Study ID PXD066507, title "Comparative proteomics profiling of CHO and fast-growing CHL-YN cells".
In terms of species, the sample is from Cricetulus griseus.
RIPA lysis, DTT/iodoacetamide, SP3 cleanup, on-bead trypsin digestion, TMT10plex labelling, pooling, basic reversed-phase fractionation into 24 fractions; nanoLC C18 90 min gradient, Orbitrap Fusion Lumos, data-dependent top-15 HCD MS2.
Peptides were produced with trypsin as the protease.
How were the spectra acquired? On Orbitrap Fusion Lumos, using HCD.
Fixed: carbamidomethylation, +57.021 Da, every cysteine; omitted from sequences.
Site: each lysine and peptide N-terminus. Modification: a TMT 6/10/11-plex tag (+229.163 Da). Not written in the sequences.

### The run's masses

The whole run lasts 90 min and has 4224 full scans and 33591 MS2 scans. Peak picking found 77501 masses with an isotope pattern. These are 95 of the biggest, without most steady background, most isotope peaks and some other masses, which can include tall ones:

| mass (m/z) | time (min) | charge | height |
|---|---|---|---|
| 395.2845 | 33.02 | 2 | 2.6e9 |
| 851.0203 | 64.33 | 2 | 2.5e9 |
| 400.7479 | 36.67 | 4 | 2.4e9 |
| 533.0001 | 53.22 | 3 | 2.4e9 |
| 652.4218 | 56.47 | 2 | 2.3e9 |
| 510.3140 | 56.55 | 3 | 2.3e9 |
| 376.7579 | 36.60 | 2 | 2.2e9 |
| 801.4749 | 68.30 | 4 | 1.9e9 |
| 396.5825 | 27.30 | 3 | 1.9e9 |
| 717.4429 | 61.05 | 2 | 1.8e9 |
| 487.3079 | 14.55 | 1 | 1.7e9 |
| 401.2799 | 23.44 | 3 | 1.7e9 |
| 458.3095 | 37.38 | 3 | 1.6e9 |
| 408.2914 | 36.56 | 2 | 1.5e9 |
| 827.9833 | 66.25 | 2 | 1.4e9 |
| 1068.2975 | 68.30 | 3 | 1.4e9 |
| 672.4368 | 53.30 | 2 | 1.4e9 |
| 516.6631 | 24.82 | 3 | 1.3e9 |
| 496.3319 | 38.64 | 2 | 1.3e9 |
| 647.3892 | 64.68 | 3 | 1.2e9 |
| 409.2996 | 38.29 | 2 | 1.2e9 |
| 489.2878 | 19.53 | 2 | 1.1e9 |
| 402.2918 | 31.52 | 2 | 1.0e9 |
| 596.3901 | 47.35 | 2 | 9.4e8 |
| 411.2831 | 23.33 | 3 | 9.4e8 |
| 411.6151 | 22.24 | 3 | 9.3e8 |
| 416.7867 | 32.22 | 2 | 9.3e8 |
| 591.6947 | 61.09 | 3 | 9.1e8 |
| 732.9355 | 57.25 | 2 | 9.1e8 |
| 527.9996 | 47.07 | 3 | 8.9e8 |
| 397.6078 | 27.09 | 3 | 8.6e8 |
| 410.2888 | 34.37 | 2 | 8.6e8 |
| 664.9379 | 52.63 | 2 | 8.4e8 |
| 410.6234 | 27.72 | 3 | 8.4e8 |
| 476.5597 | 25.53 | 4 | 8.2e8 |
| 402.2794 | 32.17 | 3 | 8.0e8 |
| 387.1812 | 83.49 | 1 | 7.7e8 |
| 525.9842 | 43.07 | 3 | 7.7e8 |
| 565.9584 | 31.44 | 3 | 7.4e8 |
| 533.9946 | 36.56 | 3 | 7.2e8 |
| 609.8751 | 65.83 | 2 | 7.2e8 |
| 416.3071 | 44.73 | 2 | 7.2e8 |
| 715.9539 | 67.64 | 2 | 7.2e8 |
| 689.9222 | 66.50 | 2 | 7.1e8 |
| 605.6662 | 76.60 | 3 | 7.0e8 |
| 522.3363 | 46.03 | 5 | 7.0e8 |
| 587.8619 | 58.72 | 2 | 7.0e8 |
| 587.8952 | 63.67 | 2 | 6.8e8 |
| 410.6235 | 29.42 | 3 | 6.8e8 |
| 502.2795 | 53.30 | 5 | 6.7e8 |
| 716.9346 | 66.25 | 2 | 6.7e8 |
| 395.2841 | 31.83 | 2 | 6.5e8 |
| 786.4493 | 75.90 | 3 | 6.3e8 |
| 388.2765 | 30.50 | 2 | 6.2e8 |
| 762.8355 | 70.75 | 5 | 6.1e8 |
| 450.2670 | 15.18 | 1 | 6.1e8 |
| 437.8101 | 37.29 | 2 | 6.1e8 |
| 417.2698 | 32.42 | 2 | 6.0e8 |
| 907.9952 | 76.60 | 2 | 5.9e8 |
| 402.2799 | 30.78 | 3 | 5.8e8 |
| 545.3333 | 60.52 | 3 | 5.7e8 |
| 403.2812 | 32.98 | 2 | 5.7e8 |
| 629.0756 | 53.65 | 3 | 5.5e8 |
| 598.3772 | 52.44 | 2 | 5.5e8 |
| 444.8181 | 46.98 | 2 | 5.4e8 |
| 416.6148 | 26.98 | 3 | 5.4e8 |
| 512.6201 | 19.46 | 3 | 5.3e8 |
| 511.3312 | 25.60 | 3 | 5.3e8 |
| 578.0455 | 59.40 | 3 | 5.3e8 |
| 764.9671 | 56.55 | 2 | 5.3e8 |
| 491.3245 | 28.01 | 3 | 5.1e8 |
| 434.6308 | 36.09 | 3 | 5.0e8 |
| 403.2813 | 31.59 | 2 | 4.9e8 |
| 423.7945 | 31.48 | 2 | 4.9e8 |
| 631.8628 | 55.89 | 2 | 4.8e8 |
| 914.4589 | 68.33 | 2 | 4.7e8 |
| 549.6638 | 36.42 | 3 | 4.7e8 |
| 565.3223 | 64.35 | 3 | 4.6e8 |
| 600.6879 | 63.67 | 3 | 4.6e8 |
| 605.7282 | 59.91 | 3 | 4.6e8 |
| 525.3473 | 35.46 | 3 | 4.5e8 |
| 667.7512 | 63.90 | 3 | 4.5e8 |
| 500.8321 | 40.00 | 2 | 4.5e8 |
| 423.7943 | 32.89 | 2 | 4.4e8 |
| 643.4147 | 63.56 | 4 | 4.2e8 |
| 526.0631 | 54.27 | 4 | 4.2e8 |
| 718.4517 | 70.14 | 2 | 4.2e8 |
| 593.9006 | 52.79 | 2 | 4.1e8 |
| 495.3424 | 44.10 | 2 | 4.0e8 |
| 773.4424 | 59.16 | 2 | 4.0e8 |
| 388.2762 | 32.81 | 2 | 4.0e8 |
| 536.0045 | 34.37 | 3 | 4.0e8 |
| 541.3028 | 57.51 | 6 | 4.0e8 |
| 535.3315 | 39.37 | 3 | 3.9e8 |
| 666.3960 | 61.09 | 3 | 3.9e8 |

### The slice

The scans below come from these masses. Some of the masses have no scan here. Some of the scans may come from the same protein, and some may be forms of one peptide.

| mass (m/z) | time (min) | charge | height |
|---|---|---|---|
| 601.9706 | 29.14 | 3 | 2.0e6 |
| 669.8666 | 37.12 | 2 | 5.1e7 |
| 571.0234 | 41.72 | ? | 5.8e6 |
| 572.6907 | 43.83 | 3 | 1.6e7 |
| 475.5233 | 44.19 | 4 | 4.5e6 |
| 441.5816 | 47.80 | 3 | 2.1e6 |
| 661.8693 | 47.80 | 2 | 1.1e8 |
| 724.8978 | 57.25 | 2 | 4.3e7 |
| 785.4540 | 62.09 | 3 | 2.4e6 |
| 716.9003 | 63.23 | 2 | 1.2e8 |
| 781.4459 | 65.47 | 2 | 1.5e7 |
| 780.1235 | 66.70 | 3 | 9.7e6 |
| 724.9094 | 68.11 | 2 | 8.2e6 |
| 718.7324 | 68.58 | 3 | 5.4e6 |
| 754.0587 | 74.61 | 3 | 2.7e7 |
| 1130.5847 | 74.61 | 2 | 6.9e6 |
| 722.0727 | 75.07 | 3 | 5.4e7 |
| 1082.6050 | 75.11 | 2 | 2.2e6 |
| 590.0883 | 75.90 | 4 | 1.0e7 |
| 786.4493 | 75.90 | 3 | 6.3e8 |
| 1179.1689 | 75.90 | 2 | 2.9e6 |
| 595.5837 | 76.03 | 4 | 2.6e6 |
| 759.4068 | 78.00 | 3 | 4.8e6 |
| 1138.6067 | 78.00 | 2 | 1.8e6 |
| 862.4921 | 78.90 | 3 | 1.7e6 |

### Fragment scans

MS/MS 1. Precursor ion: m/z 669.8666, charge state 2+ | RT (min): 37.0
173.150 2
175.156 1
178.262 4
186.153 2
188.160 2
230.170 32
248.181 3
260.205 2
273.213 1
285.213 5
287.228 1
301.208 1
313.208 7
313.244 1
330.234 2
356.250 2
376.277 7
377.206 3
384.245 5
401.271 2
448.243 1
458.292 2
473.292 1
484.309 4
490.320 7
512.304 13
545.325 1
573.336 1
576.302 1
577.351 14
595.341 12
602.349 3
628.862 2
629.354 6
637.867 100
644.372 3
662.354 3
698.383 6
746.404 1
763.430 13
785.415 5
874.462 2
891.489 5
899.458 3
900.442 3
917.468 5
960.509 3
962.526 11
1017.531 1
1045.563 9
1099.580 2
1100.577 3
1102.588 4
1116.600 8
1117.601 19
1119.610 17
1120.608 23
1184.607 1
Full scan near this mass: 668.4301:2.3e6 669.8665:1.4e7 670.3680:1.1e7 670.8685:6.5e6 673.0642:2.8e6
Interpreted peaks: y1 +K at 376.277; y2 +N at 490.320; y3 +S at 577.351; y4 +W at 763.430; y5 +Q at 891.489; y6 +A at 962.526; b1 +M(+15.99) at 377.206; b2 +A at 448.243; b3 +Q at 576.302; y2-NH3 at 473.292; y4-NH3 at 746.404; y5-NH3 at 874.462; b2-CH4SO at 384.245; b3-CH4SO at 512.304; b4-CH4SO at 698.383; b5-CH4SO at 785.415; b6-CH4SO at 899.458; precursor-CH4SO++ at 637.867; tag ion at 230.170
Ranking:
1. M(+15.99)AQWSNK (confident, 99%)
From: a variant or close relative of Glutathione S-transferase Mu 4 (H671_1g2857, A0A061IJC4)

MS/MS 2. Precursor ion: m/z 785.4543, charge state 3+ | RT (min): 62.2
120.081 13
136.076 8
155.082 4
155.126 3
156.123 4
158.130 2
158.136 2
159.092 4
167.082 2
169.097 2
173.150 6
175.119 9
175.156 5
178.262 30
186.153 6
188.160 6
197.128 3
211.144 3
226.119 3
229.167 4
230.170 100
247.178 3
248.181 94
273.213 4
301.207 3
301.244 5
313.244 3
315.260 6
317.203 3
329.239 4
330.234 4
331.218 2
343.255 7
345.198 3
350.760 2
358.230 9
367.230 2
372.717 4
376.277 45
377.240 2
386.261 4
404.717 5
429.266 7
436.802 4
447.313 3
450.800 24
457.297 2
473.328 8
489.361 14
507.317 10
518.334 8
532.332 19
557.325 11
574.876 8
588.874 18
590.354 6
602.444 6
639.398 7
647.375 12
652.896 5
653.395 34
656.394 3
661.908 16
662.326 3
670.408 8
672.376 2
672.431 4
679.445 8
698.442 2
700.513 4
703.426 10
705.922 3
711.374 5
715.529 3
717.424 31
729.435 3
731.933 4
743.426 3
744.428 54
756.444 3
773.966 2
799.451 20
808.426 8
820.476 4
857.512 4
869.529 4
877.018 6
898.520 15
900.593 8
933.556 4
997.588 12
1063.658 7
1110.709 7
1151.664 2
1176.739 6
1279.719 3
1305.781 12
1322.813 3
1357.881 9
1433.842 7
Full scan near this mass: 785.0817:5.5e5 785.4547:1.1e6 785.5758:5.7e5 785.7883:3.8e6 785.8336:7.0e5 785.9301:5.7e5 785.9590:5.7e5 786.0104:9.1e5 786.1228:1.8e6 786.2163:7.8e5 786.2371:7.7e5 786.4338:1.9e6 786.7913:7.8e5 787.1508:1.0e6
Interpreted peaks: y1 +K at 376.277; y2 +M at 507.317; y4 +GM(+15.99) at 711.374; y5 +P at 808.426; y5++ at 404.717; b1 +L at 343.255; b2 +K at 700.513; b2++ at 350.760; b4 +AE at 900.593; b4++ at 450.800; b5 +Y at 1063.658; b5++ at 532.332; b6 +L at 1176.739; b6++ at 588.874; b7 +E at 1305.781; b7++ at 653.395; b8 +Q at 1433.842; b8++ at 717.424; b9++ +L at 773.966; y3-CH4SO at 590.354; y4-CH4SO at 647.375; y5-CH4SO at 744.428; y5-CH4SO++ at 372.717; y6-CH4SO at 857.512; a1 at 315.260; imm. Y at 136.076; tag ion at 230.170
Ranking:
1. LKAEYLEQLPGM(+15.99)MK (fairly confident, 95%)
From: Glutathione S-transferase Mu 4 (H671_1g2857, A0A061IJC4)

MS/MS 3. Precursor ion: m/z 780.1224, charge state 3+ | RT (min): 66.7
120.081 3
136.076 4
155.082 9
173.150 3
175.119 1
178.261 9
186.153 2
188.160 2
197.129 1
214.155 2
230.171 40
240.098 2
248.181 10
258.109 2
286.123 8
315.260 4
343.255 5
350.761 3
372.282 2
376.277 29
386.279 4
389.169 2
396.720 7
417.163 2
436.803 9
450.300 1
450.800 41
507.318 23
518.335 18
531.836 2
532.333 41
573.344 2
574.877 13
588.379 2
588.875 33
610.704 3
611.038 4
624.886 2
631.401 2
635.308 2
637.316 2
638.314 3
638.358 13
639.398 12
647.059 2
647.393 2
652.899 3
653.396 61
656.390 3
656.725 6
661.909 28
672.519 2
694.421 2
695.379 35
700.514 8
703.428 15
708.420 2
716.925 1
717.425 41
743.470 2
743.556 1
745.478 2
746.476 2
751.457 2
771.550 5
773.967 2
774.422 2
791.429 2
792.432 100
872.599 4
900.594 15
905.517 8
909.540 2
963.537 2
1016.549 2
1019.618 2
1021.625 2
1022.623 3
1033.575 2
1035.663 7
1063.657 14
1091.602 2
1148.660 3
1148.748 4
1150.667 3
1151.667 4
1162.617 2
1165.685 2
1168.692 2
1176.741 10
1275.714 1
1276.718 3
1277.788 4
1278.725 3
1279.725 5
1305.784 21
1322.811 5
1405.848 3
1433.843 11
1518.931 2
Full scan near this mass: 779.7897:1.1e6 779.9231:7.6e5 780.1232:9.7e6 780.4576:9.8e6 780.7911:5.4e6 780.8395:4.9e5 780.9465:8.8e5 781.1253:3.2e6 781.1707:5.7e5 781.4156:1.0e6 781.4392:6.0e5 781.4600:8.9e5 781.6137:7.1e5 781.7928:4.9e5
Relative to scan 2, the neutral mass is about 16.00 Da lighter. Recurring here: scan 2's b6++, b7, b7++, b8, b8++, b9++, y1 and y2. Moved by the same mass, divided by the ion's charge: that scan's y4 to 695.379, y5 to 792.432, y5++ to 396.720.
Interpreted peaks: y1 +K at 376.277; y2 +M at 507.318; y3 +M at 638.358; y4 +G at 695.379; y5 +P at 792.432; y5++ at 396.720; y6 +L at 905.517; y7 +Q at 1033.575; y8 +E at 1162.617; y9 +L at 1275.714; b1 +L at 343.255; b2 +K at 700.514; b2++ at 350.761; b3 +A at 771.550; b3++ at 386.279; b4 +E at 900.594; b4++ at 450.800; b5 +Y at 1063.657; b5++ at 532.333; b6 +L at 1176.741; b6++ at 588.875; b7 +E at 1305.784; b7++ at 653.396; b8 +Q at 1433.843; b8++ at 717.425; b9++ +L at 773.967; y7-NH3 at 1016.549; b8-H2O++ at 708.420; a1 at 315.260; a2 at 672.519; a3 at 743.556; a4 at 872.599; a5 at 1035.663; a6 at 1148.748; a7 at 1277.788; a8 at 1405.848; internal PG at 155.082; internal EQ-H2O at 240.098; internal EQ at 258.109; internal PGM at 286.123; internal PGMM at 417.163; imm. Y at 136.076; tag ion at 230.171
Ranking:
1. LKAEYLEQLPGMMK (confident, 99%)
From: Glutathione S-transferase Mu 4 (H671_1g2857, A0A061IJC4)

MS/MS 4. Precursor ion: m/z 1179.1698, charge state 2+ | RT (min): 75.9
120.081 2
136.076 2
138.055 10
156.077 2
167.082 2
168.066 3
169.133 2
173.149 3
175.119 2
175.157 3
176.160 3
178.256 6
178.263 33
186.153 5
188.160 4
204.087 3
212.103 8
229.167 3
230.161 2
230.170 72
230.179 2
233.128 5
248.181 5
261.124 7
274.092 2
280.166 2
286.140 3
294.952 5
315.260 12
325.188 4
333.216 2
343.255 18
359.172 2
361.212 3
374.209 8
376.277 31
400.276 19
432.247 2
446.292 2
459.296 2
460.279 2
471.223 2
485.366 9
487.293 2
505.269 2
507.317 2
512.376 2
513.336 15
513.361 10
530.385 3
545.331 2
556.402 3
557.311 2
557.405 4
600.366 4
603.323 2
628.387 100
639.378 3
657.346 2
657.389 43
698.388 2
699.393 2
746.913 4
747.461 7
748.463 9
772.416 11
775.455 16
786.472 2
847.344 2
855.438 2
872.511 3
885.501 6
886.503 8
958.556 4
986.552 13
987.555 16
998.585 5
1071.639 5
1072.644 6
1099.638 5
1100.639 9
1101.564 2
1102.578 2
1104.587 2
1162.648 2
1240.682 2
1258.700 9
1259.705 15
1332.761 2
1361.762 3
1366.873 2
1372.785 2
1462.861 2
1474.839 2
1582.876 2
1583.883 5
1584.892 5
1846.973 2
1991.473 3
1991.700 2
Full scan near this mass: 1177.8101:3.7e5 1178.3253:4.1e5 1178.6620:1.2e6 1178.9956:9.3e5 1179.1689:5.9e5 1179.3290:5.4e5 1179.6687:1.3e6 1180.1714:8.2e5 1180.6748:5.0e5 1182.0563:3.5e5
Interpreted peaks: y1 +K at 376.277; y2 +H at 513.336; y3 +S at 600.366; y4 +G at 657.389; y5 +D at 772.416; y6 +I at 885.501; y7 +L at 998.585; y9 +PY at 1258.700; y12 +PNL at 1582.876; b1 +L at 343.255; b2 +G at 400.276; b3 +L at 513.361; b4 +D at 628.387; b5 +F at 775.455; b6 +P at 872.511; b7 +N at 986.552; b8 +L at 1099.638; y4-H2O at 639.378; y9-H2O at 1240.682; a1 at 315.260; a3 at 485.366; a5 at 747.461; a7 at 958.556; a8 at 1071.639; internal PN at 212.103; internal PY-CO at 233.128; internal PY at 261.124; internal GLD at 286.140; internal PNL at 325.188; internal FPN at 359.172; internal LPY at 374.209; internal LPYL at 487.293; internal YLID at 505.269; internal PNLPYL at 698.388; imm. F at 120.081; imm. Y at 136.076; tag ion at 230.170; a8 13C at 1072.644
Ranking:
1. LGLDFPNLPYLIDGSHK (confident, 99%)
From: a variant or close relative of Glutathione S-transferase Mu 4 (H671_1g2857, A0A061IJC4)

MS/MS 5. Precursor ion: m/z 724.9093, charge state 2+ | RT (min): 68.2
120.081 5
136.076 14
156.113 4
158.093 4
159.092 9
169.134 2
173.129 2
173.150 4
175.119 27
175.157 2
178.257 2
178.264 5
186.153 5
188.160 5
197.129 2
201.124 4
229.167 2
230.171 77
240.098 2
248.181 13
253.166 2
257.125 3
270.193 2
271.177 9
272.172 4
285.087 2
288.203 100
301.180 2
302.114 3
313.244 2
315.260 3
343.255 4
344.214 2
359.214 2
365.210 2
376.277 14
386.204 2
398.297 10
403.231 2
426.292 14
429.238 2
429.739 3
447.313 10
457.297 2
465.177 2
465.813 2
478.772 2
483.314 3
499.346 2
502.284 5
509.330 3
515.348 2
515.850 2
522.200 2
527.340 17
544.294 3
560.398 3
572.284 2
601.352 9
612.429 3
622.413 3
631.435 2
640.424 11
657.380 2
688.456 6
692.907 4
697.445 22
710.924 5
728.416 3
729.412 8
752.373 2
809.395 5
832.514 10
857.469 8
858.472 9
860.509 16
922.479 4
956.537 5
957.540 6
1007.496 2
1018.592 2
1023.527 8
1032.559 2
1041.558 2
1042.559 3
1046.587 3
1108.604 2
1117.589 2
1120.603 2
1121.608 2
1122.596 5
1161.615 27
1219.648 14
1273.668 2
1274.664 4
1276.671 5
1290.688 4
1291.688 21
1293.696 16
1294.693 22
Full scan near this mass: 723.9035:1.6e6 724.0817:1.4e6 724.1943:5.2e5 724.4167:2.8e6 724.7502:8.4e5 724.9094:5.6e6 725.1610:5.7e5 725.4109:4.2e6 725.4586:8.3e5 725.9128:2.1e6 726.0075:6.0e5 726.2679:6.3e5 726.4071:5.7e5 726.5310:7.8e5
Interpreted peaks: y1 +R at 175.119; y2 +I at 288.203; y3 +D at 403.231; y5 +YW at 752.373; y6 +G at 809.395; y7 +L at 922.479; y8 +T at 1023.527; y9 +V at 1122.596; b2 +PV at 426.292; b3 +T at 527.340; b4 +L at 640.424; b5 +G at 697.445; b6 +Y at 860.509; b7 +W at 1046.587; b8 +D at 1161.615; y1-NH3 at 158.093; y2-H2O at 270.193; y2-NH3 at 271.177; y3-NH3 at 386.204; y4-NH3 at 572.284; b3-H2O at 509.330; b4-H2O at 622.413; a2 at 398.297; a3 at 499.346; a4 at 612.429; a6 at 832.514; a7 at 1018.592; internal VT-CO at 173.129; internal VT at 201.124; internal WD at 302.114; internal YWD at 465.177; internal GYWD at 522.200; imm. Y at 136.076; imm. W at 159.092; tag ion at 230.171
Ranking:
1. PVTLGYWDIR (confident, 99%)
From: a variant or close relative of Glutathione S-transferase Mu 4 (H671_1g2857, A0A061IJC4)
Likely also present: GQSVQQVYYSIGALAK (3+), giving y1 at 376.277; y2 at 447.313; b3 at 502.284; y3 at 560.398; b4 at 601.352; y4 at 631.435; y5 at 688.456; b5 at 729.412; b6 at 857.469; b7 at 956.537

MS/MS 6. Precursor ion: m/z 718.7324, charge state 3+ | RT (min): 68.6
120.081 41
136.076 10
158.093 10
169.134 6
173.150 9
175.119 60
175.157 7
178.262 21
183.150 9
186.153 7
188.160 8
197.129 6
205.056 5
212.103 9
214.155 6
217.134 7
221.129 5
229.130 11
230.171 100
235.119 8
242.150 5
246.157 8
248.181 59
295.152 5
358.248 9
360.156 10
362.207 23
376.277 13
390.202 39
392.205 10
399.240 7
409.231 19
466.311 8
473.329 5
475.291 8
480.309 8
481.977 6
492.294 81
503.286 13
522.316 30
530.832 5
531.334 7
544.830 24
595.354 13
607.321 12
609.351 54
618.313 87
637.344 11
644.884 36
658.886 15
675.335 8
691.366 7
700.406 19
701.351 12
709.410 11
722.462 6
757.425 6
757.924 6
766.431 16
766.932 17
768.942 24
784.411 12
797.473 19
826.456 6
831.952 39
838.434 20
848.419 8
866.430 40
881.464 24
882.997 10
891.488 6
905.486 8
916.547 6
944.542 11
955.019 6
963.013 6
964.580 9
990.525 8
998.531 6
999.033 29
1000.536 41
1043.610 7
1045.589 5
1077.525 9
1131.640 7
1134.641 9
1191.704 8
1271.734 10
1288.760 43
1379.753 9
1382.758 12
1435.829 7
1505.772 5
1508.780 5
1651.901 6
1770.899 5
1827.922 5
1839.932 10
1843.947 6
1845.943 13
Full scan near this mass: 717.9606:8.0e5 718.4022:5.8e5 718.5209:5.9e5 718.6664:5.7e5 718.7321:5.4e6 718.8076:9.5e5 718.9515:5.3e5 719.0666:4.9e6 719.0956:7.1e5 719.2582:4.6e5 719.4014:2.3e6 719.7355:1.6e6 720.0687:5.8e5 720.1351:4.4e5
Interpreted peaks: y1 +R at 175.119; y2 +A at 246.157; y4 +FV at 492.294; y5 +D at 607.321; y6 +K at 964.580; y8 +NL at 1191.704; y9 +P at 1288.760; y9++ at 644.884; y10 +F at 1435.829; y11++ +T at 768.942; y12 +D at 1651.901; y12++ at 826.456; y13++ +L at 882.997; b1 +C at 390.202; b2 +L at 503.286; b3 +D at 618.313; b5 +TF at 866.430; b7 +PN at 1077.525; b10++ +LKD at 831.952; b11++ +F at 905.486; b12++ +V at 955.019; y1-NH3 at 158.093; y2-NH3 at 229.130; y9-NH3 at 1271.734; y10-H2O++ at 709.410; b4-H2O at 701.351; b5-H2O at 848.419; a1 at 362.207; a2 at 475.291; a5 at 838.434; internal PN at 212.103; internal PNLKD at 797.473; internal PNLKDF at 944.542; imm. F at 120.081; tag ion at 230.171
Ranking:
1. CLDTFPNLKDFVAR (confident, 99%)
From: Glutathione S-transferase Mu 4 (H671_1g2857, A0A061IJC4)

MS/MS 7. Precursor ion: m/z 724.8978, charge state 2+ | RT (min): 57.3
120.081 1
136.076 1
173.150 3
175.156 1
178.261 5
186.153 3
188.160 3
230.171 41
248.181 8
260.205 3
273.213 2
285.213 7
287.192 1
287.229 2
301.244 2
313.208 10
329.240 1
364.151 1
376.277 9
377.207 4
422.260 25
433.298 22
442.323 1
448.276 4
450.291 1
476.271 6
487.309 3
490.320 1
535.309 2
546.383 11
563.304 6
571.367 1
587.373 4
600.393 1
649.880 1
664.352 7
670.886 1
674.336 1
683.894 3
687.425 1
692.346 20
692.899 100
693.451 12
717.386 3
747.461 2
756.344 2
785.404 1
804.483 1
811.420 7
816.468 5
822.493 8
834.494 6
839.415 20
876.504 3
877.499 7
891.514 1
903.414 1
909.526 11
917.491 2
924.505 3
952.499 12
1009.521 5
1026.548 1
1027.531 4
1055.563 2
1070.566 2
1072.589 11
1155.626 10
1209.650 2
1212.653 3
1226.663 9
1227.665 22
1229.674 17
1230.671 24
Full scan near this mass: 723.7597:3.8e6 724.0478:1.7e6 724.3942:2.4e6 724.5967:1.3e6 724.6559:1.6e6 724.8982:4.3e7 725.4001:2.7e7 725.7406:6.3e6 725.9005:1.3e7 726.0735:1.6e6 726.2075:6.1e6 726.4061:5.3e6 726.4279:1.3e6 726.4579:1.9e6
Interpreted peaks: y1 +K at 376.277; y2 +G at 433.298; y3 +L at 546.383; y4 +F at 693.451; y5 +E at 822.493; y6 +S at 909.526; y7 +Y at 1072.589; b1 +M(+15.99) at 377.207; b4 +YSE at 756.344; b5 +F at 903.414; y5-H2O at 804.483; y6-H2O at 891.514; y7-NH3 at 1055.563; b2-CH4SO at 476.271; b3-CH4SO at 563.304; b4-CH4SO at 692.346; b5-CH4SO at 839.415; b6-CH4SO at 952.499; b7-CH4SO at 1009.521; precursor-CH4SO++ at 692.899; imm. F at 120.081; imm. Y at 136.076; tag ion at 230.171
Ranking:
1. M(+15.99)YSEFLGK (confident, 99%)
From: Glutathione S-transferase Mu 4 (H671_1g2857, A0A061IJC4)

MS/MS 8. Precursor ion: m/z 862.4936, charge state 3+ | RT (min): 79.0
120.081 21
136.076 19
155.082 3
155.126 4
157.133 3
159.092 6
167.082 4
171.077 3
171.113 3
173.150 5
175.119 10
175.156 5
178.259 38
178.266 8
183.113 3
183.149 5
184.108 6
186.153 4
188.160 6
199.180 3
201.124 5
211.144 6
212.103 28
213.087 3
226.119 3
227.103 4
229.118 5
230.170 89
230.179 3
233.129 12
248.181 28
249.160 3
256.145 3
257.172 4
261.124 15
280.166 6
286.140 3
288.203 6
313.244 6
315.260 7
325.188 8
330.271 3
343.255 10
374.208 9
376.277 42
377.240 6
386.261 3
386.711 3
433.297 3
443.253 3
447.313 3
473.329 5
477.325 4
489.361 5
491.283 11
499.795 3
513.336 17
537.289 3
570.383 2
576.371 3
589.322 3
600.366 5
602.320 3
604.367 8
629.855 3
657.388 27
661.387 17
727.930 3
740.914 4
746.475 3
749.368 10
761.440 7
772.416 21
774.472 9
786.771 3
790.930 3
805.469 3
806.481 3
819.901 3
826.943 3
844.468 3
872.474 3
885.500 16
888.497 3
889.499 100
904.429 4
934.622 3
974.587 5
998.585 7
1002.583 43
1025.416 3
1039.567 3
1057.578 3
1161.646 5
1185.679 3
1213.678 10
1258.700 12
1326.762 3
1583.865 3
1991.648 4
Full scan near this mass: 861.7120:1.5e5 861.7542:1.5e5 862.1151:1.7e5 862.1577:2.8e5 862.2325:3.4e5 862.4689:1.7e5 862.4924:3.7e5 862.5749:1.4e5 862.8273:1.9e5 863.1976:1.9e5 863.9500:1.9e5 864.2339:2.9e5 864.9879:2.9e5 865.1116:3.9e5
Interpreted peaks: y1 +K at 376.277; y2 +H at 513.336; y2++ at 257.172; y3 +S at 600.366; y4 +G at 657.388; y5 +D at 772.416; y5++ at 386.711; y6 +I at 885.500; y6++ at 443.253; y7 +L at 998.585; y7++ at 499.795; y8 +Y at 1161.646; y9 +P at 1258.700; y9++ at 629.855; b1 +F at 377.240; b2 +N at 491.283; b3 +L at 604.367; b4 +G at 661.387; b5 +L at 774.472; b6 +D at 889.499; b7 +I at 1002.583; b9 +PN at 1213.678; b10 +L at 1326.762; b6-NH3 at 872.474; a3 at 576.371; a5 at 746.475; a7 at 974.587; a9 at 1185.679; internal LG at 171.113; internal IP-CO at 183.149; internal PN-CO at 184.108; internal LD-CO at 201.124; internal IP at 211.144; internal PN at 212.103; internal LD at 229.118; internal PY-CO at 233.129; internal PY at 261.124; internal GLD at 286.140; internal IPN at 325.188; internal LPY at 374.208; internal PYLID at 602.320; imm. F at 120.081; imm. Y at 136.076; tag ion at 230.170
Ranking:
1. FNLGLDIPNLPYLIDGSHK isolated at M+1 (confident, 99%)
From: Glutathione S-transferase Mu 4 (H671_1g2857, A0A061IJC4)

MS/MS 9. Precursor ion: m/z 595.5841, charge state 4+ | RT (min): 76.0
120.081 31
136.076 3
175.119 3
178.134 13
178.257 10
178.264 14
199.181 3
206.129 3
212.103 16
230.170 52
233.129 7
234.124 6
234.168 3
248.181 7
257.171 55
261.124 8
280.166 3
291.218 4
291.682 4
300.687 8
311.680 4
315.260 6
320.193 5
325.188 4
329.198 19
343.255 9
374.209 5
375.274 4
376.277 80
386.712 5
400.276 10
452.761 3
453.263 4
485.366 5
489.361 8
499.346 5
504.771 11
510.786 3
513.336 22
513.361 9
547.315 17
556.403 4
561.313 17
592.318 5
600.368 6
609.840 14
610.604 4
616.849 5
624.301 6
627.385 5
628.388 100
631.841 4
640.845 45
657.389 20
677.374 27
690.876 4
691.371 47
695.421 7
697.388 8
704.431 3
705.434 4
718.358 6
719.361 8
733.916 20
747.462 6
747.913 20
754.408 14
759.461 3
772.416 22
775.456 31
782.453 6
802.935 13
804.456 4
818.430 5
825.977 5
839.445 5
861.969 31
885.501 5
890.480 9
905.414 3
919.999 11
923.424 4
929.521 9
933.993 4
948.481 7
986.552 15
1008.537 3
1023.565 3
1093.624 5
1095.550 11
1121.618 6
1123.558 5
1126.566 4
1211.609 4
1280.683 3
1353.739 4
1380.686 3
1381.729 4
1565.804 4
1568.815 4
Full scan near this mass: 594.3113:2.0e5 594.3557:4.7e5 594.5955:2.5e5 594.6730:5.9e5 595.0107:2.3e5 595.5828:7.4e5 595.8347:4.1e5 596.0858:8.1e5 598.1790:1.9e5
Interpreted peaks: -
Ranking: no confident match

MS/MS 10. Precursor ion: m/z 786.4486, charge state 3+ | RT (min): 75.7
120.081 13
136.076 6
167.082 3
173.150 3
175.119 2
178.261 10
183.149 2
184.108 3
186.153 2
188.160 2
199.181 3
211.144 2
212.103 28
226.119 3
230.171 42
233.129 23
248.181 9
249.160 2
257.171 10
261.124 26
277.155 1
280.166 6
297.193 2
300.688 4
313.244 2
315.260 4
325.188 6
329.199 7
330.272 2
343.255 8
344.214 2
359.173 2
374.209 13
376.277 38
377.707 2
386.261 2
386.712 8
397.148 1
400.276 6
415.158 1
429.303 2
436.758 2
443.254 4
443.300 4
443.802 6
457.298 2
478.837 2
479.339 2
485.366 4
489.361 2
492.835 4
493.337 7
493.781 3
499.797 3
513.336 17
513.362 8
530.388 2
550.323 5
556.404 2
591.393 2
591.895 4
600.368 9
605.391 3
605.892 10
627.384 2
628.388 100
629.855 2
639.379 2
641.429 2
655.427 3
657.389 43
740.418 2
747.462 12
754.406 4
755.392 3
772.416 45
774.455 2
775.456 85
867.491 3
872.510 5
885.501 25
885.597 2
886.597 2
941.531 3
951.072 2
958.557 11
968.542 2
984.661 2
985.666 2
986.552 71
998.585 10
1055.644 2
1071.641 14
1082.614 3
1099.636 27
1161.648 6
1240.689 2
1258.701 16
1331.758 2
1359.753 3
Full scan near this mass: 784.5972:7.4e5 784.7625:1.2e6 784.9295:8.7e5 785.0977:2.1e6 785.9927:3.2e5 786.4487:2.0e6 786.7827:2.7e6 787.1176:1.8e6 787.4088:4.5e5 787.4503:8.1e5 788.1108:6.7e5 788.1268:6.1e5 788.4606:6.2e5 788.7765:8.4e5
Same neutral mass as scan 4, in a different charge state and at about the same time. Recurring here: that scan's y1, y2, y3, y4, y5, y6, y7 and y9.
Interpreted peaks: y1 +K at 376.277; y2 +H at 513.336; y2++ at 257.171; y3 +S at 600.368; y3++ at 300.688; y4 +G at 657.389; y4++ at 329.199; y5 +D at 772.416; y5++ at 386.712; y6 +I at 885.501; y6++ at 443.254; y7 +L at 998.585; y7++ at 499.797; y8 +Y at 1161.648; y9 +P at 1258.701; y9++ at 629.855; b1 +L at 343.255; b2 +G at 400.276; b3 +L at 513.362; b4 +D at 628.388; b5 +F at 775.456; b6 +P at 872.510; b7 +N at 986.552; b8 +L at 1099.636; b10 +PY at 1359.753; y4-H2O at 639.379; y5-H2O at 754.406; y5-NH3 at 755.392; y5-H2O++ at 377.707; y6-H2O at 867.491; y9-H2O at 1240.689; b7-H2O at 968.542; b8-NH3 at 1082.614; a1 at 315.260; a3 at 485.366; a5 at 747.462; a7 at 958.557; a8 at 1071.641; a10 at 1331.758; internal LP-CO at 183.149; internal PN-CO at 184.108; internal LP at 211.144; internal PN at 212.103; internal PY-CO at 233.129; internal YL-CO at 249.160; internal PY at 261.124; internal YL at 277.155; internal PNL at 325.188; internal FPN at 359.173; internal LPY at 374.209; internal DGSH at 397.148; imm. F at 120.081; imm. Y at 136.076; tag ion at 230.171
Ranking:
1. LGLDFPNLPYLIDGSHK (confident, 99%)
From: a variant or close relative of Glutathione S-transferase Mu 4 (H671_1g2857, A0A061IJC4)

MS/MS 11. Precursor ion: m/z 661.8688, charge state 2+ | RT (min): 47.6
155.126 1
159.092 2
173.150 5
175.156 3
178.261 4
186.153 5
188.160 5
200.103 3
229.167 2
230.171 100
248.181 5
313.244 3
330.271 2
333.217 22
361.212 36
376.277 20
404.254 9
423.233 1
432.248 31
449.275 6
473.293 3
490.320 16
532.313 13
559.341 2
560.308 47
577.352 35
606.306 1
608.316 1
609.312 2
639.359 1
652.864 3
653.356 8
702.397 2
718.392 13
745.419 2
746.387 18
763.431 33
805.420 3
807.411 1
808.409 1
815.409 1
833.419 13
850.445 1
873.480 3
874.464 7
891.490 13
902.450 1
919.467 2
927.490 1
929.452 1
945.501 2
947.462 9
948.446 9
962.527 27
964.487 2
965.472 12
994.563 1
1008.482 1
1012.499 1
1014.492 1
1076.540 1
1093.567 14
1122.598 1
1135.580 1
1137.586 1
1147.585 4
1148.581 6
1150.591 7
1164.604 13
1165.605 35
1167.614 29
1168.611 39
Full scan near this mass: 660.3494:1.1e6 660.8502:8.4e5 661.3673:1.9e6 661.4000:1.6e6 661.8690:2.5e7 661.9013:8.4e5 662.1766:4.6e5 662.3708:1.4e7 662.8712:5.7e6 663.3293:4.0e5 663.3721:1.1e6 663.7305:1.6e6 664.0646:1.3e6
Compared with scan 1, the neutral mass is about 16.00 Da lighter. Shared peaks include that scan's y1, y2, y3, y4, y5 and y6. Shifted by that mass: that scan's b1 to 361.212, b2 to 432.248, b3 to 560.308.
Interpreted peaks: y1 +K at 376.277; y2 +N at 490.320; y3 +S at 577.352; y4 +W at 763.431; y5 +Q at 891.490; y6 +A at 962.527; b1 +M at 361.212; b2 +A at 432.248; b3 +Q at 560.308; b4 +W at 746.387; b5 +S at 833.419; b6 +N at 947.462; y2-NH3 at 473.293; y3-H2O at 559.341; y4-H2O at 745.419; y5-H2O at 873.480; y5-NH3 at 874.464; y6-NH3 at 945.501; b5-H2O at 815.409; b6-H2O at 929.452; a1 at 333.217; a2 at 404.254; a3 at 532.313; a4 at 718.392; a5 at 805.420; a6 at 919.467; precursor-H2O++ at 652.864; precursor-NH3++ at 653.356; internal AQ at 200.103; imm. W at 159.092; tag ion at 230.171
Ranking:
1. MAQWSNK (confident, 99%)
From: a variant or close relative of Glutathione S-transferase Mu 4 (H671_1g2857, A0A061IJC4)

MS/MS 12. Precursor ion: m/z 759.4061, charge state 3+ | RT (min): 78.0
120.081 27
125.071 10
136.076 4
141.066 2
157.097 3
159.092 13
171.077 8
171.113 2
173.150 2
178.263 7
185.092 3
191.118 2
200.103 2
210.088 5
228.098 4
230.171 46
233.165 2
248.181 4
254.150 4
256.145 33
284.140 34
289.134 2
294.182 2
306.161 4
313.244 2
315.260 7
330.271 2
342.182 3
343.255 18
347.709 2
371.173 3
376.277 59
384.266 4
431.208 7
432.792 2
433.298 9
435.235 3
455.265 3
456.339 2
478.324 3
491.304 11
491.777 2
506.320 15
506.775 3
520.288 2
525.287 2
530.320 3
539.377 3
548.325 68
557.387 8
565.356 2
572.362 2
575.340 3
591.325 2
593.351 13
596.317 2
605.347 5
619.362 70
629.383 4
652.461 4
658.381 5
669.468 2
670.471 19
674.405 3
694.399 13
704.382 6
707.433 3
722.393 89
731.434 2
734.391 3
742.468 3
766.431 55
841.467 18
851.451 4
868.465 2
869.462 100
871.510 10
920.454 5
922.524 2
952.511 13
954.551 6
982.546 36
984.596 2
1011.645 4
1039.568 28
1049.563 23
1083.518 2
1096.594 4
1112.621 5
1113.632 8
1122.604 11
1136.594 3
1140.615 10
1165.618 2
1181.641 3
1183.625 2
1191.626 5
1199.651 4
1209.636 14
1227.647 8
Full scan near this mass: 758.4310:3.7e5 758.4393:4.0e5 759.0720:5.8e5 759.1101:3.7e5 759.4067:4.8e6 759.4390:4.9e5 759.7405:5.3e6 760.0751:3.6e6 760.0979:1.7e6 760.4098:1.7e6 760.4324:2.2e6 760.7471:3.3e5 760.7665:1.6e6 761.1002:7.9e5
Interpreted peaks: y1 +K at 376.277; y2 +D at 491.304; y3 +G at 548.325; y4 +A at 619.362; y5 +F at 766.431; y6 +W at 952.511; y7 +P at 1049.563; y7++ at 525.287; y8 +S at 1136.594; y11++ +LGT at 704.382; b1 +L at 343.255; b2 +Y at 506.320; b3 +S at 593.351; b4 +E at 722.393; b5 +F at 869.462; b6 +L at 982.546; b7 +G at 1039.568; b8 +T at 1140.615; b9 +S at 1227.647; y3-H2O at 530.320; b3-H2O at 575.340; b5-H2O at 851.451; b8-H2O at 1122.604; b9-H2O at 1209.636; a1 at 315.260; a2 at 478.324; a3 at 565.356; a4 at 694.399; a5 at 841.467; a6 at 954.551; a8 at 1112.621; a9 at 1199.651; internal SP-CO at 157.097; internal LG at 171.113; internal SP at 185.092; internal PW-CO at 256.145; internal PW at 284.140; internal SPW at 371.173; internal PWF at 431.208; imm. F at 120.081; imm. Y at 136.076; imm. W at 159.092; tag ion at 230.171
Ranking:
1. LYSEFLGTSPWFAGDK (confident, 99%)
From: a variant or close relative of Glutathione S-transferase Mu 4 (H671_1g2857, A0A061IJC4)
Likely also present: IITIPPFLAYGEEGDGK (3+), giving y2 at 433.298; b2 at 456.339; b3 at 557.387; y4 at 605.347; b4 at 670.471; y5 at 734.391; y7 at 920.454; b7 at 1011.645; y8 at 1083.518

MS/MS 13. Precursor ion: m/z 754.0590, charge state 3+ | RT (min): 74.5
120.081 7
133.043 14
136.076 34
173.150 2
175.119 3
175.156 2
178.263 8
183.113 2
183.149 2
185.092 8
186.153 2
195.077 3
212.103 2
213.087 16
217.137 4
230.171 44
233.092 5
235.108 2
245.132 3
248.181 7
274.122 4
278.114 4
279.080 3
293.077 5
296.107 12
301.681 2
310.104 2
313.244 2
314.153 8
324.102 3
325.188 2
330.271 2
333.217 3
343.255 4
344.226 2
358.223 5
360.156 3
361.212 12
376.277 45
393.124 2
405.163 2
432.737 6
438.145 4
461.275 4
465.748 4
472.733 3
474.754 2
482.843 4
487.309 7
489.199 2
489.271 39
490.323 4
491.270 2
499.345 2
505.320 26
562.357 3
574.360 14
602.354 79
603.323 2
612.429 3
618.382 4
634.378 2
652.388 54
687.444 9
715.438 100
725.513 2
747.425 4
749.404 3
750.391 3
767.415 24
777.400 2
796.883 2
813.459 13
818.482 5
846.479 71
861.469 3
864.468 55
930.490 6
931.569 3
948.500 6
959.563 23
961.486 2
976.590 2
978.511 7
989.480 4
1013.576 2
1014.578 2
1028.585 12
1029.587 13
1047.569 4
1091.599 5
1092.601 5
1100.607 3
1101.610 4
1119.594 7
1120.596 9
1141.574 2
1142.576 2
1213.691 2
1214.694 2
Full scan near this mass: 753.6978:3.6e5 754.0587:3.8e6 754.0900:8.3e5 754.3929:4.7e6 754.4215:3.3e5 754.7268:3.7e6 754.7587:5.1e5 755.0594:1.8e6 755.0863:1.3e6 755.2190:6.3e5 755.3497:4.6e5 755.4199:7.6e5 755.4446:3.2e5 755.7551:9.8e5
Interpreted peaks: y1 +K at 376.277; y2 +E at 505.320; y3 +F at 652.388; y4 +D at 767.415; y5 +P at 864.468; y5++ at 432.737; y6 +N at 978.511; y7 +Y at 1141.574; b1 +M at 361.212; b2 +Q at 489.271; b3 +L at 602.354; b4 +I at 715.438; b5 +M at 846.479; b6 +L at 959.563; b7 +C at 1119.594; y2-H2O at 487.309; y3-H2O at 634.378; y4-H2O at 749.404; y4-NH3 at 750.391; y6-NH3 at 961.486; a1 at 333.217; a2 at 461.275; a3 at 574.360; a4 at 687.444; a5 at 818.482; a6 at 931.569; a7 at 1091.599; internal PD-CO at 185.092; internal NP at 212.103; internal PD at 213.087; internal IM-CO at 217.137; internal IM at 245.132; internal LC at 274.122; internal YN at 278.114; internal CY-CO at 296.107; internal CY at 324.102; internal PDF at 360.156; internal MLC at 405.163; internal CYN at 438.145; internal PDFE at 489.199; imm. F at 120.081; imm. C(cam) at 133.043; imm. Y at 136.076; tag ion at 230.171; a7 13C at 1092.601; b7 13C at 1120.596; y7 13C at 1142.576
Ranking:
1. MQLIMLCYNPDFEK (confident, 99%)
From: Glutathione S-transferase Mu 4 (H671_1g2857, A0A061IJC4)

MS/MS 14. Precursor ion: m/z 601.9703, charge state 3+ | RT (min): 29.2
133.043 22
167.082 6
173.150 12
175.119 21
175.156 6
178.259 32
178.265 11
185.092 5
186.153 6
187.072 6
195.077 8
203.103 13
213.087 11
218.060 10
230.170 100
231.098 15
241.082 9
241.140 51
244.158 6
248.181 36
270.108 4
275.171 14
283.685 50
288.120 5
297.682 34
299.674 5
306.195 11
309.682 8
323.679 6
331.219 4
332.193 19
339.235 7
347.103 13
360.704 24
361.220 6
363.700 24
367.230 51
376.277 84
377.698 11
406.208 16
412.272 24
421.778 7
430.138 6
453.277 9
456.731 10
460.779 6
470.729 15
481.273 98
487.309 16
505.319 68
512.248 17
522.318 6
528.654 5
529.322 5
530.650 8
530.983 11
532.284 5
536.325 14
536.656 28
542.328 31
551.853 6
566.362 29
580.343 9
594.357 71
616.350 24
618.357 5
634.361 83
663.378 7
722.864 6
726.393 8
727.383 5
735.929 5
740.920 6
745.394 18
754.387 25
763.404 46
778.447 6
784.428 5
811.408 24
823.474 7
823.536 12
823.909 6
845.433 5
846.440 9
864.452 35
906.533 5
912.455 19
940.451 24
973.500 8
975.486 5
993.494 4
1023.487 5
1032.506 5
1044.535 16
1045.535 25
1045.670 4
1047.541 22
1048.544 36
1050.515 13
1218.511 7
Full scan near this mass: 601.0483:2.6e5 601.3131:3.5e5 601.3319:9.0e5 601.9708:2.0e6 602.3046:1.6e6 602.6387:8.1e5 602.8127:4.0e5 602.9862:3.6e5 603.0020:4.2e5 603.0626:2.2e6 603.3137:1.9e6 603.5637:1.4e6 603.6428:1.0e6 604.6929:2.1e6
Interpreted peaks: y1 +K at 376.277; y2 +E at 505.319; y3 +E at 634.361; y4 +E at 763.404; y5 +T at 864.452; y6 +E at 993.494; y7 +G at 1050.515; b1 +H at 367.230; b2 +N at 481.273; b2++ at 241.140; b3 +L at 594.357; b3++ at 297.682; b4 +C at 754.387; b4++ at 377.698; b5 +G at 811.408; b5++ at 406.208; b6 +E at 940.451; b6++ at 470.729; y2-H2O at 487.309; y2-H2O++ at 244.158; y3-H2O at 616.350; y4-H2O at 745.394; y5-H2O at 846.440; y6-H2O at 975.486; y7-H2O at 1032.506; b7-H2O at 1023.487; b7-H2O++ at 512.248; a1 at 339.235; a2 at 453.277; a3 at 566.362; a4 at 726.393; a6 at 912.455; internal GE at 187.072; internal ET-CO at 203.103; internal ET-H2O at 213.087; internal CG at 218.060; internal ET at 231.098; internal GET-H2O at 270.108; internal GET at 288.120; internal CGE at 347.103; imm. C(cam) at 133.043; tag ion at 230.170
Ranking:
1. HNLCGETEEEK (confident, 99%)
From: Glutathione S-transferase Mu 4 (H671_1g2857, A0A061IJC4)

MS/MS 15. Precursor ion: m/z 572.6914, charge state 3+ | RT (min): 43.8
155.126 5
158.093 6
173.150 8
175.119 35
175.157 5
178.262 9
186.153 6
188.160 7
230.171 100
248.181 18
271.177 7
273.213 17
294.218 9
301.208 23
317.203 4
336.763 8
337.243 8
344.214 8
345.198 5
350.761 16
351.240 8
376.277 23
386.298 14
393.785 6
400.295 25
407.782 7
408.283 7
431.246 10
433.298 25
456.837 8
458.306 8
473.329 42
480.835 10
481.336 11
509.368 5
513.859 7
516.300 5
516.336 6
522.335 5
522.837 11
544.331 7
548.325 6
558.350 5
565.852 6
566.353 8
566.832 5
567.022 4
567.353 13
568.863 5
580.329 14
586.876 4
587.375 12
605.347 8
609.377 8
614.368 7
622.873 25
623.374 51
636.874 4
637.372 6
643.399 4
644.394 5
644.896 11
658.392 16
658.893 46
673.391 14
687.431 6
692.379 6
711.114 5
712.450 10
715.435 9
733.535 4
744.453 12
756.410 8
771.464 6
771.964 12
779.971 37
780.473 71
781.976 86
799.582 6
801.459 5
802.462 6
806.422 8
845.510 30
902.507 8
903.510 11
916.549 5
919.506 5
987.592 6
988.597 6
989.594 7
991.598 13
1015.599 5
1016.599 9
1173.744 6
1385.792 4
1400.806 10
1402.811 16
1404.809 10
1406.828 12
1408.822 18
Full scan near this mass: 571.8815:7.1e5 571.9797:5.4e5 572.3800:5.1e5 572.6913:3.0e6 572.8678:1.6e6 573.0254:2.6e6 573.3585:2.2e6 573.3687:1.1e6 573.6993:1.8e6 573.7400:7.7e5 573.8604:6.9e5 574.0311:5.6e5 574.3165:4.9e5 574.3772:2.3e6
Interpreted peaks: y1 +R at 175.119; y7 at 801.459; y8 +T at 902.507; y9 +I at 1015.599; b1 +N at 344.214; b2++ +K at 351.240; b3++ +I at 407.782; b4++ +T at 458.306; b5++ +Q at 522.335; b6++ +S at 565.852; b7++ +N at 622.873; b8++ +A at 658.392; y1-NH3 at 158.093; y2-NH3 at 271.177; tag ion at 230.171; b3++ 13C at 408.283; b6++ 13C at 566.353
Ranking:
1. NKITQSNAILR (leaning, 75%)
2. NKLTQSNAILR (doubtful, 15%)
These differ only by I and L, which have the same mass.
From: Glutathione S-transferase Mu 4 (H671_1g2857, A0A061IJC4)

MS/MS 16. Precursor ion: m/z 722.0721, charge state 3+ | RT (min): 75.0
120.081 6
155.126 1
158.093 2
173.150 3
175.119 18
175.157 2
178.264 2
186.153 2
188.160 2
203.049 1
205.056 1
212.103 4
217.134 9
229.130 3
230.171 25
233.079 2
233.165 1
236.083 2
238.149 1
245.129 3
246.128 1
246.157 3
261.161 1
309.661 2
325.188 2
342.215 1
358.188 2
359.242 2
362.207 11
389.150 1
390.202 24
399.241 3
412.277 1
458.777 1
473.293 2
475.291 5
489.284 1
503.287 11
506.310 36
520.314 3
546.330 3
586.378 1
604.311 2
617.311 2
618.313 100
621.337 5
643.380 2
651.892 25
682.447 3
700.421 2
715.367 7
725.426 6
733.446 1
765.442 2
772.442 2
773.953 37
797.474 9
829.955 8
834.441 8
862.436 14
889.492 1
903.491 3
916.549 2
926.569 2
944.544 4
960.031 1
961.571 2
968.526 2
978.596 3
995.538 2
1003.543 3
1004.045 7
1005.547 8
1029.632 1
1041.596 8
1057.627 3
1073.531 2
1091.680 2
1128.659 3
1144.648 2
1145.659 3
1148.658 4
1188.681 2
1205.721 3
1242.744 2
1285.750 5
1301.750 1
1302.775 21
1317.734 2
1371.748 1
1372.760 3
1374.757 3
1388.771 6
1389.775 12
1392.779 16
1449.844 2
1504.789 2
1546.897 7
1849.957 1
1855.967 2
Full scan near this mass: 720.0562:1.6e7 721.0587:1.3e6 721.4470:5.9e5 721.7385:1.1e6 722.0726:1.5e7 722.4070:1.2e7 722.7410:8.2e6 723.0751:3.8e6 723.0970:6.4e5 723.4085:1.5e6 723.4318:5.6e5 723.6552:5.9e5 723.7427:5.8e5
Interpreted peaks: y1 +R at 175.119; y2 +A at 246.157; y3 +L at 359.242; y4 +F at 506.310; y5 +D at 621.337; y6 +K at 978.596; y7 +L at 1091.680; y8 +N at 1205.721; y9 +P at 1302.775; y9++ at 651.892; y10 +F at 1449.844; y10++ at 725.426; y11 +P at 1546.897; y11++ at 773.953; b1 +C at 390.202; b2 +L at 503.287; b3 +D at 618.313; b4 +P at 715.367; b5 +F at 862.436; b7 +PN at 1073.531; b9++ +LK at 772.442; b10++ +D at 829.955; b11++ +F at 903.491; b12++ +L at 960.031; y1-NH3 at 158.093; y2-NH3 at 229.130; y3-NH3 at 342.215; y4-NH3 at 489.284; y5-NH3 at 604.311; y6-NH3 at 961.571; y9-NH3 at 1285.750; y9-NH3++ at 643.380; y11-NH3++ at 765.442; a1 at 362.207; a2 at 475.291; a5 at 834.441; internal PN at 212.103; internal PF-CO at 217.134; internal FL-CO at 233.165; internal PF at 245.129; internal FL at 261.161; internal PNL at 325.188; internal KD at 473.293; internal LKD at 586.378; internal PNLK at 682.447; internal NLKD at 700.421; internal LKDF at 733.446; internal PNLKD at 797.474; internal PFPNLK at 926.569; internal PNLKDF at 944.544; imm. F at 120.081; tag ion at 230.171
Ranking:
1. CLDPFPNLKDFLAR (confident, 99%)
From: Glutathione S-transferase Mu 4 (H671_1g2857, A0A061IJC4)

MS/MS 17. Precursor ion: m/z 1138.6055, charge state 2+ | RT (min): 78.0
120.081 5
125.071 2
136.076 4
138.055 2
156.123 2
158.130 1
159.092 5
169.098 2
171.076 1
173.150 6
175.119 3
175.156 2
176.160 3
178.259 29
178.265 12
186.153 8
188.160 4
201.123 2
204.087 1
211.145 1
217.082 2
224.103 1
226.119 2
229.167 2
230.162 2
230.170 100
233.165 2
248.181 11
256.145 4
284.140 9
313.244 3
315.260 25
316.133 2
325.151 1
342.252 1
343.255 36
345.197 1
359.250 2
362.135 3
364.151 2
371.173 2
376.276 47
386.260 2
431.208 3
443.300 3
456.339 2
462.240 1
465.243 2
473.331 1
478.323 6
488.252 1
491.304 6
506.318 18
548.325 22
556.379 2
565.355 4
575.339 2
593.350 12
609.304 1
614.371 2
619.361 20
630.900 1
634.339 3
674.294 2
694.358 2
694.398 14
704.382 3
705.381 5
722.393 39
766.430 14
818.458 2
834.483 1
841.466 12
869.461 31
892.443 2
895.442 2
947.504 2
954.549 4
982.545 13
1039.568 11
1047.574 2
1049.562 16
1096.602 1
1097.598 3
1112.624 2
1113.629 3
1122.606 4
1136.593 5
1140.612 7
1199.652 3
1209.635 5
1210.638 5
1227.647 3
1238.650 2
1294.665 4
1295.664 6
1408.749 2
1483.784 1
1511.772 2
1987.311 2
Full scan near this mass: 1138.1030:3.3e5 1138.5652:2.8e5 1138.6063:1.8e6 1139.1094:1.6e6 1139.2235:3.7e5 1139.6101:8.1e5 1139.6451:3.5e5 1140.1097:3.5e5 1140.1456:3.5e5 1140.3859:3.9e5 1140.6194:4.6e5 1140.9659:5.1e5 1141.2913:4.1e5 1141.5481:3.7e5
The same neutral mass as scan 12, in a different charge state and at about the same time. Shared peaks include scan 12's y1, y2, y3, y4, y5, y7, y8 and y11++.
Interpreted peaks: y1 +K at 376.276; y2 +D at 491.304; y3 +G at 548.325; y4 +A at 619.361; y5 +F at 766.430; y7 +PW at 1049.562; y8 +S at 1136.593; y10 +GT at 1294.665; y11++ +L at 704.382; b1 +L at 343.255; b2 +Y at 506.318; b3 +S at 593.350; b4 +E at 722.393; b5 +F at 869.461; b6 +L at 982.545; b7 +G at 1039.568; b8 +T at 1140.612; b9 +S at 1227.647; y1-NH3 at 359.250; b3-H2O at 575.339; b8-H2O at 1122.606; b9-H2O at 1209.635; a1 at 315.260; a2 at 478.323; a3 at 565.355; a4 at 694.398; a5 at 841.466; a6 at 954.549; a8 at 1112.624; a9 at 1199.652; internal SE at 217.082; internal PW-CO at 256.145; internal PW at 284.140; internal SEF at 364.151; internal SPW at 371.173; internal PWF at 431.208; internal PWFAGD at 674.294; imm. F at 120.081; imm. Y at 136.076; imm. W at 159.092; tag ion at 230.170; a8 13C at 1113.629; b9-H2O 13C at 1210.638; y10 13C at 1295.664
Ranking:
1. LYSEFLGTSPWFAGDK (confident, 99%)
From: a variant or close relative of Glutathione S-transferase Mu 4 (H671_1g2857, A0A061IJC4)

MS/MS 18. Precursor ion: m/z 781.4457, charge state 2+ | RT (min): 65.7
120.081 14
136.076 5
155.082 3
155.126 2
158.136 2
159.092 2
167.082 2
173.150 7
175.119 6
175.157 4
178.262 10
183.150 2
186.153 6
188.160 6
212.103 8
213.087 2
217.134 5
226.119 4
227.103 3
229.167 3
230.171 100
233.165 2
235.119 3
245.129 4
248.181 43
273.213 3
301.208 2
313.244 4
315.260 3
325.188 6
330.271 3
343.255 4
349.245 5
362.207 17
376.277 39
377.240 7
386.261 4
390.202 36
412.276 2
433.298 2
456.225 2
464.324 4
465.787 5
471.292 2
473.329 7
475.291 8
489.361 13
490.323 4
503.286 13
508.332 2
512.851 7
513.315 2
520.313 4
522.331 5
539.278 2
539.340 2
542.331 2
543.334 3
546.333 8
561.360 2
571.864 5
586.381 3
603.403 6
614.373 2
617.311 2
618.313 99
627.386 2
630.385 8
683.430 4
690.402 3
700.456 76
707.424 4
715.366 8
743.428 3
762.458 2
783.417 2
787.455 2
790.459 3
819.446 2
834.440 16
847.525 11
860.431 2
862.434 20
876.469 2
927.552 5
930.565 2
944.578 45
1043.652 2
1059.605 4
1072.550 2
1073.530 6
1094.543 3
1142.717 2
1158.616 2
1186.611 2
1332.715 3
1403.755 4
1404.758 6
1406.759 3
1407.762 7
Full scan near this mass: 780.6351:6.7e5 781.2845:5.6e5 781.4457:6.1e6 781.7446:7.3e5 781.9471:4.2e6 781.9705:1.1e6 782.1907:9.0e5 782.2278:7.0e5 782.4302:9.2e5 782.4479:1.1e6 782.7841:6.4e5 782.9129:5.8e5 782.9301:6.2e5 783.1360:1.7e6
Compared with scan 16, the neutral mass is about 602.32 Da lighter. The peaks in common include scan 16's b1, b2, b3, b4, b5 and b7. Shifted by that mass: that scan's y6 to 376.277 (y1 here), y7 to 489.361 (y2 here), y8 to 603.403 (y3 here), y9 to 700.456 (y4 here), y10 to 847.525 (y5 here).
Interpreted peaks: y1 +K at 376.277; y2 +L at 489.361; y3 +N at 603.403; y4 +P at 700.456; y5 +F at 847.525; y6 +P at 944.578; y7 +D at 1059.605; b1 +C at 390.202; b2 +L at 503.286; b3 +D at 618.313; b4 +P at 715.366; b5 +F at 862.434; b7 +PN at 1073.530; b8 +L at 1186.611; y3-NH3 at 586.381; y4-NH3 at 683.430; y6-NH3 at 927.552; a1 at 362.207; a2 at 475.291; a5 at 834.440; a8 at 1158.616; internal PN at 212.103; internal DP at 213.087; internal PF-CO at 217.134; internal PF at 245.129; internal PNL at 325.188; internal PFPN at 456.225; imm. F at 120.081; tag ion at 230.171
Ranking:
1. CLDPFPNLK (confident, 99%)
From: Glutathione S-transferase Mu 4 (H671_1g2857, A0A061IJC4)

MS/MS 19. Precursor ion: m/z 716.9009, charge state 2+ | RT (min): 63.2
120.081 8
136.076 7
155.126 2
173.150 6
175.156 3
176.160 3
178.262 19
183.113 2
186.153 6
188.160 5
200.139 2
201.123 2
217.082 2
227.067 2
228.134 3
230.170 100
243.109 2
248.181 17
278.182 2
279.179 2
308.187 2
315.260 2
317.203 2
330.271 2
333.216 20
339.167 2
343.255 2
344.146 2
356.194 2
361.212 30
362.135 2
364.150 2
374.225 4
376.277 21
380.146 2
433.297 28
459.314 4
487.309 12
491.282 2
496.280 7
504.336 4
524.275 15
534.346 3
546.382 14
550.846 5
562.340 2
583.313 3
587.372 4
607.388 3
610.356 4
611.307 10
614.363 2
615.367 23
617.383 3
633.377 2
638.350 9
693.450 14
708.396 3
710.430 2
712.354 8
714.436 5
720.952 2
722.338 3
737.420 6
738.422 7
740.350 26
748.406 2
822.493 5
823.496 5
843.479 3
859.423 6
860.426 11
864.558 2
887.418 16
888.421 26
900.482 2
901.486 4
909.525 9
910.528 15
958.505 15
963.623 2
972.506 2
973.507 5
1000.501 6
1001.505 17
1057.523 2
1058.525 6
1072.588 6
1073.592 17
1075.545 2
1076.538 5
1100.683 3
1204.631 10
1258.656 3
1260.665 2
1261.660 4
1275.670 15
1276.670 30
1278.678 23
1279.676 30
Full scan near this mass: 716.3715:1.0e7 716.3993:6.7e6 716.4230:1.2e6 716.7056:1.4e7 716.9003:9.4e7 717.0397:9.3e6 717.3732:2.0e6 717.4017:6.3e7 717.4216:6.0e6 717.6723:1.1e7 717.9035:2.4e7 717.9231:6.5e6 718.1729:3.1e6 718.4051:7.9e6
Relative to scan 7, the neutral mass is about 15.99 Da lighter. The peaks in common include that scan's y1, y2, y3, y4, y5, y6 and y7. Shifted by that mass: that scan's b1 to 361.212, b4 to 740.350, b5 to 887.418.
Interpreted peaks: y1 +K at 376.277; y2 +G at 433.297; y3 +L at 546.382; y4 +F at 693.450; y5 +E at 822.493; y6 +S at 909.525; y7 +Y at 1072.588; b1 +M at 361.212; b2 +Y at 524.275; b3 +S at 611.307; b4 +E at 740.350; b5 +F at 887.418; b6 +L at 1000.501; b7 +G at 1057.523; b4-H2O at 722.338; a1 at 333.216; a2 at 496.280; a3 at 583.313; a4 at 712.354; a5 at 859.423; a6 at 972.506; internal YSE-H2O at 362.135; internal SEF at 364.150; internal YSE at 380.146; imm. F at 120.081; imm. Y at 136.076; tag ion at 230.170; y5 13C at 823.496
Ranking:
1. MYSEFLGK (confident, 99%)
From: Glutathione S-transferase Mu 4 (H671_1g2857, A0A061IJC4)
Likely also present: GFGFVYFQSHDAADK (3+), giving b3 at 491.282; y3 at 562.340; y4 at 633.377; b4 at 638.350; b5 at 737.420; y5 at 748.406; b6 at 900.482

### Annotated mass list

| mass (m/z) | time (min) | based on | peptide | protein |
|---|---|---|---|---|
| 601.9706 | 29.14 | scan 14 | HNLCGETEEEK | Glutathione S-transferase Mu 4 (A0A061IJC4) |
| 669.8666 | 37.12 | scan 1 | M(+15.99)AQWSNK | a variant or close relative of Glutathione S-transferase Mu 4 (A0A061IJC4) |
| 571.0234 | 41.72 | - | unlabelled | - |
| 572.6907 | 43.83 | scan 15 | NKITQSNAILR (I or L uncertain) | Glutathione S-transferase Mu 4 (A0A061IJC4) |
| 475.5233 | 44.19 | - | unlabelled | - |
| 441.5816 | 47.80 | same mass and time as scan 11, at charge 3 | MAQWSNK | a variant or close relative of Glutathione S-transferase Mu 4 (A0A061IJC4) |
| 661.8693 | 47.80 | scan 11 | MAQWSNK | a variant or close relative of Glutathione S-transferase Mu 4 (A0A061IJC4) |
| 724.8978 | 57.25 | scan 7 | M(+15.99)YSEFLGK | Glutathione S-transferase Mu 4 (A0A061IJC4) |
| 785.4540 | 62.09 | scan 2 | LKAEYLEQLPGM(+15.99)MK | Glutathione S-transferase Mu 4 (A0A061IJC4) |
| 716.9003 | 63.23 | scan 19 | MYSEFLGK | Glutathione S-transferase Mu 4 (A0A061IJC4) |
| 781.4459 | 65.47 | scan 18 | CLDPFPNLK | Glutathione S-transferase Mu 4 (A0A061IJC4) |
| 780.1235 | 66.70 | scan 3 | LKAEYLEQLPGMMK | Glutathione S-transferase Mu 4 (A0A061IJC4) |
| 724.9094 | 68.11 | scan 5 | PVTLGYWDIR | a variant or close relative of Glutathione S-transferase Mu 4 (A0A061IJC4) |
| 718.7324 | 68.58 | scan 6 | CLDTFPNLKDFVAR | Glutathione S-transferase Mu 4 (A0A061IJC4) |
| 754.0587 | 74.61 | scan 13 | MQLIMLCYNPDFEK | Glutathione S-transferase Mu 4 (A0A061IJC4) |
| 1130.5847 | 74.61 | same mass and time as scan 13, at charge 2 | MQLIMLCYNPDFEK | Glutathione S-transferase Mu 4 (A0A061IJC4) |
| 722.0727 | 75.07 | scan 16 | CLDPFPNLKDFLAR | Glutathione S-transferase Mu 4 (A0A061IJC4) |
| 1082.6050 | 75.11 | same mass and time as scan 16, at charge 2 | CLDPFPNLKDFLAR | Glutathione S-transferase Mu 4 (A0A061IJC4) |
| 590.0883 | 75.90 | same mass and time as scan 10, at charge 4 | LGLDFPNLPYLIDGSHK | a variant or close relative of Glutathione S-transferase Mu 4 (A0A061IJC4) |
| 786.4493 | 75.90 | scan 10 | LGLDFPNLPYLIDGSHK | a variant or close relative of Glutathione S-transferase Mu 4 (A0A061IJC4) |
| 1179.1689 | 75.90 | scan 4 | LGLDFPNLPYLIDGSHK | a variant or close relative of Glutathione S-transferase Mu 4 (A0A061IJC4) |
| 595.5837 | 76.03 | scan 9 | unlabelled | - |
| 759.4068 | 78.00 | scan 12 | LYSEFLGTSPWFAGDK | a variant or close relative of Glutathione S-transferase Mu 4 (A0A061IJC4) |
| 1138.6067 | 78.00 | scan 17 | LYSEFLGTSPWFAGDK | a variant or close relative of Glutathione S-transferase Mu 4 (A0A061IJC4) |
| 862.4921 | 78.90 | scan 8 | FNLGLDIPNLPYLIDGSHK isolated at M+1 | Glutathione S-transferase Mu 4 (A0A061IJC4) |

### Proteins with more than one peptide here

- Scans 1, 2, 3, 4, 5, 6, 7, 8, 10, 11, 12, 13, 14, 15, 16, 17, 18 and 19: 13 peptides of Glutathione S-transferase Mu 4 (H671_1g2857, A0A061IJC4) or of its close relatives.